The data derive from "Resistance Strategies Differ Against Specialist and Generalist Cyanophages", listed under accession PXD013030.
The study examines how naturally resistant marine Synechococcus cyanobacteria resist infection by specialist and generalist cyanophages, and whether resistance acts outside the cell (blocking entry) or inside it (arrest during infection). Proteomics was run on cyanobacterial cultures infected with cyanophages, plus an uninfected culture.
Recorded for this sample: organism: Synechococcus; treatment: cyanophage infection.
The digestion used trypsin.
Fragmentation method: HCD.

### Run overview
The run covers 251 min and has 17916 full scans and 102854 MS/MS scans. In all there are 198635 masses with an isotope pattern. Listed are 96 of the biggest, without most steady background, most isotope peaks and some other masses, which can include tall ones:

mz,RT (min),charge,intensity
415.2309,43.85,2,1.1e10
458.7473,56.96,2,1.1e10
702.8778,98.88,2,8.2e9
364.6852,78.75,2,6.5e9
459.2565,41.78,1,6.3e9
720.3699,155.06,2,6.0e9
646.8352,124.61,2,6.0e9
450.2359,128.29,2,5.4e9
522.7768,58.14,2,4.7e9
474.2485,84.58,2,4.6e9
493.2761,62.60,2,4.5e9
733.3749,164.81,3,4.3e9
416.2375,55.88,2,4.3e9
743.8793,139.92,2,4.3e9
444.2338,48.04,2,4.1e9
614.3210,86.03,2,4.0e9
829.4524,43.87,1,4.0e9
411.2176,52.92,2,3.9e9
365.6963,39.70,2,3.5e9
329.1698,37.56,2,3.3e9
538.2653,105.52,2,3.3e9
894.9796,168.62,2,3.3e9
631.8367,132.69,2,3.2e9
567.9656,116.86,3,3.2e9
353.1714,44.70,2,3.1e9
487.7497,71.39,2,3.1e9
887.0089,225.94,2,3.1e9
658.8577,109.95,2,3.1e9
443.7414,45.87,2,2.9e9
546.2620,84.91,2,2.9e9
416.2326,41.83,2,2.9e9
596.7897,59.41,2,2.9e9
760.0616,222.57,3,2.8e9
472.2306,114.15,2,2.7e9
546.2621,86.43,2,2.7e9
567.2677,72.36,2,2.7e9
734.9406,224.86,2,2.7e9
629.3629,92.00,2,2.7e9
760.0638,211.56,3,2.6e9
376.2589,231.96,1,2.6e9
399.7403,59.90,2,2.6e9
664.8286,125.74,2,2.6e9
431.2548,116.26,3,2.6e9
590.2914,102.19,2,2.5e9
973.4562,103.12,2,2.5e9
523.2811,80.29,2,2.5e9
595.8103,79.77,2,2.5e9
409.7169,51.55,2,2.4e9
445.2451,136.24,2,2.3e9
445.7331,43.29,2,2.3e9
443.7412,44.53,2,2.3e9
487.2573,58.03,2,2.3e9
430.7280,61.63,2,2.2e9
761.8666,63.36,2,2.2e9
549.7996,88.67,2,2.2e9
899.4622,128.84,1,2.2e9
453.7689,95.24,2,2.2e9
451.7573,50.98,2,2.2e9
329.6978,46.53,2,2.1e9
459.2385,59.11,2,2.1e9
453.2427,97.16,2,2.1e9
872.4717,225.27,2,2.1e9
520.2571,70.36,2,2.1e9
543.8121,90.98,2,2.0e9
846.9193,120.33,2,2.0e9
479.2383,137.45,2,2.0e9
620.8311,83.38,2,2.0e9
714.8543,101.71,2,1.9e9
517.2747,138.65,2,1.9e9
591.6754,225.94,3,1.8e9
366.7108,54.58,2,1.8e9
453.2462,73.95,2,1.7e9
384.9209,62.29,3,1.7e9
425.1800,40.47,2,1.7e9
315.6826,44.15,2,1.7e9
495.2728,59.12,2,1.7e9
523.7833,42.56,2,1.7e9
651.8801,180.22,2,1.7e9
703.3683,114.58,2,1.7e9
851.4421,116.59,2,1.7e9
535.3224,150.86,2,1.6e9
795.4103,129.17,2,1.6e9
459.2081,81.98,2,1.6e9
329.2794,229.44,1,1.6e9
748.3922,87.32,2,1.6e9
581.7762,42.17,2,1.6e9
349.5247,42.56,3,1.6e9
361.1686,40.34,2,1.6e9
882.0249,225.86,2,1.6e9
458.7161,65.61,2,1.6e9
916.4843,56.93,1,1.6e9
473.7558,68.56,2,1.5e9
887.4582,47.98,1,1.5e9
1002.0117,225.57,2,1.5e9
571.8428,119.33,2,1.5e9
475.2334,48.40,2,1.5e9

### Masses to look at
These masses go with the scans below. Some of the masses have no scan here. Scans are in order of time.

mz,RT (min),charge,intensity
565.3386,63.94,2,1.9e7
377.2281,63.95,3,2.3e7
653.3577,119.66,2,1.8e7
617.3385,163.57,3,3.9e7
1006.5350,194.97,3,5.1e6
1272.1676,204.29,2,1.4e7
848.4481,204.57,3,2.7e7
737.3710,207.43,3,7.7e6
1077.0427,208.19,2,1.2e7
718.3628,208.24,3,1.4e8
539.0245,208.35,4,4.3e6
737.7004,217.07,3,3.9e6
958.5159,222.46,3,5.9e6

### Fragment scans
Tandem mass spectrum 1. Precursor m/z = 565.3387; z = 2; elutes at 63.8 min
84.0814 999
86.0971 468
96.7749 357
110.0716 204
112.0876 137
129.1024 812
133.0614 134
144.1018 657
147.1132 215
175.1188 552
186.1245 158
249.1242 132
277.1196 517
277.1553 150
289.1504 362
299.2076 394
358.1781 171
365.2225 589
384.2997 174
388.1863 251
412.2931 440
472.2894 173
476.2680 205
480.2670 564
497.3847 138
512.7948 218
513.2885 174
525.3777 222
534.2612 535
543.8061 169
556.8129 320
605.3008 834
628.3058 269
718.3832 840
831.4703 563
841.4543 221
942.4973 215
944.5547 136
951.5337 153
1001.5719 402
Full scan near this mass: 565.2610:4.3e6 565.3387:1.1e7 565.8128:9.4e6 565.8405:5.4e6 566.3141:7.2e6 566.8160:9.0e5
Matches:
* KGIILAGGSGTR (highly likely)
* KGLILAGGSGTR (less likely)
Marked peaks for the leading candidate:
- y1, 175.1188
- y6, 534.2612
- y7, 605.3008
- y8, 718.3832
- y9, 831.4703
- y10, 944.5547
- y11, 1001.5719
- b2, 186.1245
- b3, 299.2076
- b4, 412.2931
- b5, 525.3777
- a4, 384.2997
- a5, 497.3847
- immonium K-NH3, 84.0814
- immonium L/I, 86.0971
- immonium R-NH3, 112.0876

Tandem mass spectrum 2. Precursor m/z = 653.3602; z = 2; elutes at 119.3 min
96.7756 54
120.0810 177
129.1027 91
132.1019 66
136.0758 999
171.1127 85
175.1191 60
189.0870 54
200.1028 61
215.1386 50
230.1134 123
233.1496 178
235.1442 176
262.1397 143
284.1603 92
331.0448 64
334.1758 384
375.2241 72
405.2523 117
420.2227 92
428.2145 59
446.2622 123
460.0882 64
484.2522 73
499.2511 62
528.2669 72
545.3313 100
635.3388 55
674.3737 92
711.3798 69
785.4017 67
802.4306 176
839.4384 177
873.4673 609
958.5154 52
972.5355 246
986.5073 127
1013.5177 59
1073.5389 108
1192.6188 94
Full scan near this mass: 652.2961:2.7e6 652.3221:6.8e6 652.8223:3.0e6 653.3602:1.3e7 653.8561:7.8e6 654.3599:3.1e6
Matches:
* IGYVAQEVAIDK (about even)
* LGYVAQEVAIDK (about even)
Marked peaks for the leading candidate:
- y2, 262.1397
- y3, 375.2241
- y4, 446.2622
- y5, 545.3313
- y6, 674.3737
- y7, 802.4306
- y8, 873.4673
- y9, 972.5355
- y11, 1192.6188
- b2, 171.1127
- b3, 334.1758
- y1-H2O, 129.1027
- y7-NH3, 785.4017
- int AQ, 200.1028
- int VAQE, 428.2145
- immonium Y, 136.0758

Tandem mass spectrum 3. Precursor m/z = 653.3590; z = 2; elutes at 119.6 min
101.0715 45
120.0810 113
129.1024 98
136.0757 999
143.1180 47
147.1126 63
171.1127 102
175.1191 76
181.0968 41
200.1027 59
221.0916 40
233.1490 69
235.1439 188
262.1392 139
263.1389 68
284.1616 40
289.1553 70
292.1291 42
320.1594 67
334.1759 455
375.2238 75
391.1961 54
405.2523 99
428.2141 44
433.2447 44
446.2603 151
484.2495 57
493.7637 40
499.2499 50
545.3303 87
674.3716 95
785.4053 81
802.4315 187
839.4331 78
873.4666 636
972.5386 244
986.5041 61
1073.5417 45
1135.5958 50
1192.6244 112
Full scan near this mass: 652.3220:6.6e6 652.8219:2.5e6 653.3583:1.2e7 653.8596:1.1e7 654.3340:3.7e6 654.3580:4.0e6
Matches:
* IGYVAQEVAIDK (about even)
* LGYVAQEVAIDK (about even)
Marked peaks for the leading candidate:
- y1, 147.1126
- y2, 262.1392
- y3, 375.2238
- y4, 446.2603
- y5, 545.3303
- y6, 674.3716
- y7, 802.4315
- y8, 873.4666
- y9, 972.5386
- y10, 1135.5958
- y11, 1192.6244
- b2, 171.1127
- b3, 334.1759
- b4, 433.2447
- y1-H2O, 129.1024
- y7-NH3, 785.4053
- a2, 143.1180
- a4, 405.2523
- int AQ, 200.1027
- int GY, 221.0916
- int YV-CO, 235.1439
- int YV, 263.1389
- int GYV, 320.1594
- int GYVA, 391.1961
- int VAQE, 428.2141
- immonium Q, 101.0715
- immonium Y, 136.0757

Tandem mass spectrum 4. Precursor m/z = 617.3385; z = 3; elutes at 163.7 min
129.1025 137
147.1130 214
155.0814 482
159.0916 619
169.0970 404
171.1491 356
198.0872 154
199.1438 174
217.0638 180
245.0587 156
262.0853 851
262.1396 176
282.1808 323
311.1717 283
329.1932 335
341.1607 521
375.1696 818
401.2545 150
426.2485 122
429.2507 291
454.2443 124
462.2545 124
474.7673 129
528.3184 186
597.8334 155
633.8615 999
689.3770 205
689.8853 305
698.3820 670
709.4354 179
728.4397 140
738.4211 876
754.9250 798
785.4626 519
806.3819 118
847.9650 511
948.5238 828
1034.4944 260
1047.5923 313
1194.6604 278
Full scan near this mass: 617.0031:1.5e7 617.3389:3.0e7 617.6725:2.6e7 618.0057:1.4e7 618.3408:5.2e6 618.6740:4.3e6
Matches:
* M[+15.9949]NIPAIFVYGGTIKPGR (almost certain)
Marked peaks:
- y3, 329.1932
- y7, 728.4397
- y8, 785.4626
- y9, 948.5238
- y9^2, 474.7673
- y10, 1047.5923
- y11, 1194.6604
- y11^2, 597.8334
- y14^2, 738.4211
- b2, 262.0853
- b3, 375.1696
- b2-CH4SO, 198.0872
- b2-NH3, 245.0587
- b3-CH4SO, 311.1717
- int IPA, 282.1808
- int PAIF, 429.2507
- int PAIFV, 528.3184

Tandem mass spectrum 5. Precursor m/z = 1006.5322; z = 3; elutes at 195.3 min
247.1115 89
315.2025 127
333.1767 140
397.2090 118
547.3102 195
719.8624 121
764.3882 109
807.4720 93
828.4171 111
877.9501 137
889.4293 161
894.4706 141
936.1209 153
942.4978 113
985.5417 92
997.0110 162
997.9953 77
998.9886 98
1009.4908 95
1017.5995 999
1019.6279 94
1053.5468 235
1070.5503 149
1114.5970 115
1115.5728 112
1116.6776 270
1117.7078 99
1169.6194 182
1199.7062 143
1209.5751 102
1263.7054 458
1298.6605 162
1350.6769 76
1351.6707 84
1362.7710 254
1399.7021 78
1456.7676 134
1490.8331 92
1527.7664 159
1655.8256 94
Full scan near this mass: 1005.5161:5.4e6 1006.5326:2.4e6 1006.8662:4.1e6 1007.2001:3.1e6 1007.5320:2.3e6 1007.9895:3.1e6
Matches:
* GDTATGGTKPAIVETGAQVM[+15.9949]VPLFITIGEK (highly likely)
Marked peaks:
- y3, 333.1767
- y5, 547.3102
- y9, 1017.5995
- y10, 1116.6776
- y11, 1263.7054
- y12, 1362.7710
- y13, 1490.8331
- b12, 1070.5503
- b13, 1169.6194
- b14, 1298.6605
- b15, 1399.7021
- b17, 1527.7664
- b17^2, 764.3882
- b18, 1655.8256
- b18^2, 828.4171
- b19^2, 877.9501
- y11-CH4SO, 1199.7062
- b16-H2O^2, 719.8624
- int VM[+15.9949], 247.1115

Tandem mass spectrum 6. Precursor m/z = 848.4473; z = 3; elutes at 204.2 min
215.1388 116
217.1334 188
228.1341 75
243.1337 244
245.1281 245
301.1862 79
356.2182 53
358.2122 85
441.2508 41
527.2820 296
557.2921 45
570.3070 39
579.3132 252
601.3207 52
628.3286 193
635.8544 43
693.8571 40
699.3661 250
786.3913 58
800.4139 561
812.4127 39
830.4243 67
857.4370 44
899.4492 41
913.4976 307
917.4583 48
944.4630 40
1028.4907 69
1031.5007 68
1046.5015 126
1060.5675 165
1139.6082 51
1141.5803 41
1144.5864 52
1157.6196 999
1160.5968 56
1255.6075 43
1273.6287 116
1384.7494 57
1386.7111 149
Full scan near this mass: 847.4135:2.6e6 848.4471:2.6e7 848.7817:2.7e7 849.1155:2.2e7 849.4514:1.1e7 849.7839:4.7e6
Matches:
* IELSSATQSEINLPFITATPEGPK (almost certain)
Marked peaks:
- y3, 301.1862
- y5, 527.2820
- y6, 628.3286
- y7, 699.3661
- y8, 800.4139
- y9, 913.4976
- y10, 1060.5675
- y11, 1157.6196
- y11^2, 579.3132
- y12^2, 635.8544
- y13, 1384.7494
- b2, 243.1337
- b3, 356.2182
- b6, 601.3207
- b8, 830.4243
- b9, 917.4583
- b10, 1046.5015
- b12, 1273.6287
- b13, 1386.7111
- y11-H2O, 1139.6082
- y11-H2O^2, 570.3070
- b8-H2O, 812.4127
- b9-H2O, 899.4492
- b10-H2O, 1028.4907
- b11-H2O, 1141.5803
- b12-H2O, 1255.6075
- a2, 215.1388
- int PF-CO, 217.1334
- int IN, 228.1341
- int PF, 245.1281
- int LPF, 358.2122

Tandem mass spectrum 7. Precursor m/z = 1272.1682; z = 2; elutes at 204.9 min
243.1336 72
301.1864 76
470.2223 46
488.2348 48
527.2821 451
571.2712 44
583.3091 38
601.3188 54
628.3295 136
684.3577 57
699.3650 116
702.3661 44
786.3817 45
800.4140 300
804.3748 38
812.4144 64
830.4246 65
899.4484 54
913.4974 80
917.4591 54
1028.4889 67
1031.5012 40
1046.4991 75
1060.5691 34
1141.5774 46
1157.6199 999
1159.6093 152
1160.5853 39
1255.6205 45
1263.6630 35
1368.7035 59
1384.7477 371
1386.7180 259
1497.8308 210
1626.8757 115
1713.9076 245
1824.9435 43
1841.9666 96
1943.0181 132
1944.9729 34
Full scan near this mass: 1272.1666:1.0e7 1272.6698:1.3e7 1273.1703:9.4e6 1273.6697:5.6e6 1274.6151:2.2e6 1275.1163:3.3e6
Same neutral mass as scan 6, at another charge. The peaks in common include scan 6's y5, y6, y7, y8, y9, y10, y11 and y13.
Matches:
* IELSSATQSEINLPFITATPEGPK (almost certain)
Marked peaks:
- y3, 301.1864
- y5, 527.2821
- y6, 628.3295
- y7, 699.3650
- y8, 800.4140
- y9, 913.4974
- y10, 1060.5691
- y11, 1157.6199
- y13, 1384.7477
- y14, 1497.8308
- y15, 1626.8757
- y16, 1713.9076
- y17, 1841.9666
- y18, 1943.0181
- b2, 243.1336
- b6, 601.3188
- b7, 702.3661
- b8, 830.4246
- b9, 917.4591
- b10, 1046.4991
- b13, 1386.7180
- y17-NH3, 1824.9435
- b6-H2O, 583.3091
- b7-H2O, 684.3577
- b8-H2O, 812.4144
- b9-H2O, 899.4484
- b10-H2O, 1028.4889
- b11-H2O, 1141.5774
- b12-H2O, 1255.6205
- b13-H2O, 1368.7035
- prec-NH3^2, 1263.6630

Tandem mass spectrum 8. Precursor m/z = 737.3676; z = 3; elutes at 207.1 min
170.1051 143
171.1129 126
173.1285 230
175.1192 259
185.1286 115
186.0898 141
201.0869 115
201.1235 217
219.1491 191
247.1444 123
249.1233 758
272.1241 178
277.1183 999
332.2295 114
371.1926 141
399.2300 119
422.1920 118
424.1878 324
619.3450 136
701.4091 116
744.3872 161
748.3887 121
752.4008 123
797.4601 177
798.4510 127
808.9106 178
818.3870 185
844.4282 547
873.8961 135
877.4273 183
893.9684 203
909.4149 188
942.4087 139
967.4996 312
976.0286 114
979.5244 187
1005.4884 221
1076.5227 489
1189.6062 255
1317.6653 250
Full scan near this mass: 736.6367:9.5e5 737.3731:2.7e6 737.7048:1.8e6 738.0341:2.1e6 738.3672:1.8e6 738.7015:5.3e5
Matches:
* FEFVAEAVQLAQEETGEK[+57.0215]K (less likely)
Marked peaks:
- y2, 332.2295
- y5, 619.3450
- y6, 748.3887
- y7, 877.4273
- y8, 1005.4884
- y9, 1076.5227
- y10, 1189.6062
- y11, 1317.6653
- y13^2, 744.3872
- y14^2, 808.9106
- y15^2, 844.4282
- y16^2, 893.9684
- y17^2, 967.4996
- b2, 277.1183
- b3, 424.1878
- a2, 249.1233
- int VA, 171.1129
- int LA, 185.1286
- int AE, 201.0869
- int FV-CO, 219.1491
- int FV, 247.1444
- int AEA, 272.1241
- int VAEA, 371.1926

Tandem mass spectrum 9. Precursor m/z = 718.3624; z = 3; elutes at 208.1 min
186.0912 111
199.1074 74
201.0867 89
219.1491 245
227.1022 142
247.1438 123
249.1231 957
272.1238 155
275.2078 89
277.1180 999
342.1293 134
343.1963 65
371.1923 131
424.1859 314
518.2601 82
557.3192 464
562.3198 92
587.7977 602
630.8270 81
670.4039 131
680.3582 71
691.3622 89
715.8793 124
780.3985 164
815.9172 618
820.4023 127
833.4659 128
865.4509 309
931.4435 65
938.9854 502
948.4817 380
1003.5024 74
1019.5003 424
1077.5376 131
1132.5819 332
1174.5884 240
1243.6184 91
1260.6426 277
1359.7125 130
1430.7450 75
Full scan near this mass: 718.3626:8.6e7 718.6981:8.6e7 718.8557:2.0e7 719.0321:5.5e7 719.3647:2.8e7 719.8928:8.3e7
Matches:
* FEFVAEAVQLAQEETGEKK (almost certain)
Marked peaks:
- y2, 275.2078
- y5, 562.3198
- y6, 691.3622
- y7, 820.4023
- y9, 1019.5003
- y10, 1132.5819
- y11, 1260.6426
- y11^2, 630.8270
- y12, 1359.7125
- y12^2, 680.3582
- y13, 1430.7450
- y13^2, 715.8793
- y14^2, 780.3985
- y15^2, 815.9172
- y16^2, 865.4509
- y17^2, 938.9854
- y18^2, 1003.5024
- b2, 277.1180
- b3, 424.1859
- y8-NH3, 931.4435
- y11-NH3, 1243.6184
- a2, 249.1231
- int AE, 201.0867
- int FV-CO, 219.1491
- int FV, 247.1438
- int AEA, 272.1238
- int VAEA, 371.1923

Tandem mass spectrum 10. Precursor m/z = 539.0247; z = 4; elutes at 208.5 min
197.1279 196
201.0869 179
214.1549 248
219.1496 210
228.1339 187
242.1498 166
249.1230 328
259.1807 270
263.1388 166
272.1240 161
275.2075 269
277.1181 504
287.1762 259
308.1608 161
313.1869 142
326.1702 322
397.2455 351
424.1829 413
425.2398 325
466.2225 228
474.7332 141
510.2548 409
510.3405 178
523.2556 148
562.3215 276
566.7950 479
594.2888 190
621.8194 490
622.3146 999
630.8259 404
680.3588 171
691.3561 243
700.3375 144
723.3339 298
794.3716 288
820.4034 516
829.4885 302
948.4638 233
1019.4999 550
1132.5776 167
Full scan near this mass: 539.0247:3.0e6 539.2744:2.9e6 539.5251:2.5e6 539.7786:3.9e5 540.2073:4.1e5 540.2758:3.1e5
Same neutral mass as scan 9, at another charge and at about the same time. Shared peaks include scan 9's y2, y5, y6, y7, y9, y10, y11^2 and y12^2.
Matches:
* FEFVAEAVQLAQEETGEKK (almost certain)
Marked peaks:
- y2, 275.2075
- y5, 562.3215
- y6, 691.3561
- y7, 820.4034
- y8, 948.4638
- y8^2, 474.7332
- y9, 1019.4999
- y9^2, 510.2548
- y10, 1132.5776
- y10^2, 566.7950
- y11^2, 630.8259
- y12^2, 680.3588
- b2, 277.1181
- b3, 424.1829
- b4, 523.2556
- b5, 594.2888
- b6, 723.3339
- b7, 794.3716
- y8-NH3^2, 466.2225
- y11-H2O^2, 621.8194
- y11-NH3^2, 622.3146
- a2, 249.1230
- int AE, 201.0869
- int QL-CO, 214.1549
- int VQ, 228.1339
- int QL, 242.1498
- int AEA, 272.1240
- int QLA, 313.1869

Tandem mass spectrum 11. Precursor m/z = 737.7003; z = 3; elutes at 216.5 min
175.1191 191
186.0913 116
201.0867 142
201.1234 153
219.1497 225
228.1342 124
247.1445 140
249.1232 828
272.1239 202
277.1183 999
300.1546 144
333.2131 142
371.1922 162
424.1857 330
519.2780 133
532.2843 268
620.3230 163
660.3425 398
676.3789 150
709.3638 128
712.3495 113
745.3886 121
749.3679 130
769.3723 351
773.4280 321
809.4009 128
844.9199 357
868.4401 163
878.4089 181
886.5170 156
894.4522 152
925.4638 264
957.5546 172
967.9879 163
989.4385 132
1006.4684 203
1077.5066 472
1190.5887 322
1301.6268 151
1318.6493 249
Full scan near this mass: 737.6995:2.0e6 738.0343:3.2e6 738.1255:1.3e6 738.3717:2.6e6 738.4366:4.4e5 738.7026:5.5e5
Relative to scan 10, the neutral mass is about 58.01 Da heavier. The peaks in common include that scan's b2 and b3. Moved by the same mass: scan 10's y2 to 333.2131, y5 to 620.3230, y6 to 749.3679, y7 to 878.4089, y8 to 1006.4684.
Matches:
* FEFVAEAVQLAQEETGEK[+58.0055]K (more likely than not)
* FEFVAEAVQLAQEETGEKK[+58.0055] (less likely)
Marked peaks for the leading candidate:
- y2, 333.2131
- y4, 519.2780
- y5, 620.3230
- y6, 749.3679
- y7, 878.4089
- y8, 1006.4684
- y9, 1077.5066
- y10, 1190.5887
- y11, 1318.6493
- y12^2, 709.3638
- y14^2, 809.4009
- y15^2, 844.9199
- y16^2, 894.4522
- y17^2, 967.9879
- b2, 277.1183
- b3, 424.1857
- y8-NH3, 989.4385
- y11-NH3, 1301.6268
- a2, 249.1232
- int AE, 201.0867
- int FV-CO, 219.1497
- int VQ, 228.1342
- int FV, 247.1445
- int AEA, 272.1239
- int VAE, 300.1546
- int VAEA, 371.1922

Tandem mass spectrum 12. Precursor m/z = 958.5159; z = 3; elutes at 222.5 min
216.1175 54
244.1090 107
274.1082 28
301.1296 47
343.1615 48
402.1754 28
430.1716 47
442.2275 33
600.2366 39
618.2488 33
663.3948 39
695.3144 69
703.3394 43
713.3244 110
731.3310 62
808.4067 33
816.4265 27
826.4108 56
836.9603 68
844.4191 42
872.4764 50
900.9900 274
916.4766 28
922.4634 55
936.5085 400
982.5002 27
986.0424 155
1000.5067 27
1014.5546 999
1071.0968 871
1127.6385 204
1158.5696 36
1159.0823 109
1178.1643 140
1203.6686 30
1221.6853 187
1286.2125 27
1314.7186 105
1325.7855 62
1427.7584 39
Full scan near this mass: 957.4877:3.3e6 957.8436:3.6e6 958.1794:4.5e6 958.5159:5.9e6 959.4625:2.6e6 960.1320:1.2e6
Matches:
* GWGESTIIGVAGAGQEIATRPFQLVTGR selected as M+2 (highly likely)
Marked peaks:
- y15^2, 836.9603
- y16^2, 872.4764
- y17^2, 900.9900
- y18^2, 936.5085
- y19^2, 986.0424
- y20^2, 1014.5546
- y21^2, 1071.0968
- y22^2, 1127.6385
- y23^2, 1178.1643
- y24^2, 1221.6853
- y25^2, 1286.2125
- y26^2, 1314.7186
- b2, 244.1090
- b3, 301.1296
- b4, 430.1716
- b6, 618.2488
- b7, 731.3310
- b8, 844.4191
- b10, 1000.5067
- b6-H2O, 600.2366
- b7-H2O, 713.3244
- b8-H2O, 826.4108
- b10-H2O, 982.5002
- a4, 402.1754
- a7, 703.3394
- a8, 816.4265
- int QEIA, 442.2275

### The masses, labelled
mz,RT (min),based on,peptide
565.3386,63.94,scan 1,KGIILAGGSGTR
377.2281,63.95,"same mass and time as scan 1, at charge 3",KGIILAGGSGTR
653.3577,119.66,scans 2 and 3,IGYVAQEVAIDK (I or L uncertain)
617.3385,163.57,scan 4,M[+15.9949]NIPAIFVYGGTIKPGR
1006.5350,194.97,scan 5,GDTATGGTKPAIVETGAQVM[+15.9949]VPLFITIGEK
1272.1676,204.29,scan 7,IELSSATQSEINLPFITATPEGPK
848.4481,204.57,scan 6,IELSSATQSEINLPFITATPEGPK
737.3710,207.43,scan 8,FEFVAEAVQLAQEETGEK[+57.0215]K (only a guess)
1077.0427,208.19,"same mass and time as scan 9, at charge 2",FEFVAEAVQLAQEETGEKK
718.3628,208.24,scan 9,FEFVAEAVQLAQEETGEKK
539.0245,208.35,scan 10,FEFVAEAVQLAQEETGEKK
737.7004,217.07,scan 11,FEFVAEAVQLAQEETGEK[+58.0055]K (uncertain)
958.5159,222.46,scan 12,GWGESTIIGVAGAGQEIATRPFQLVTGR selected as M+2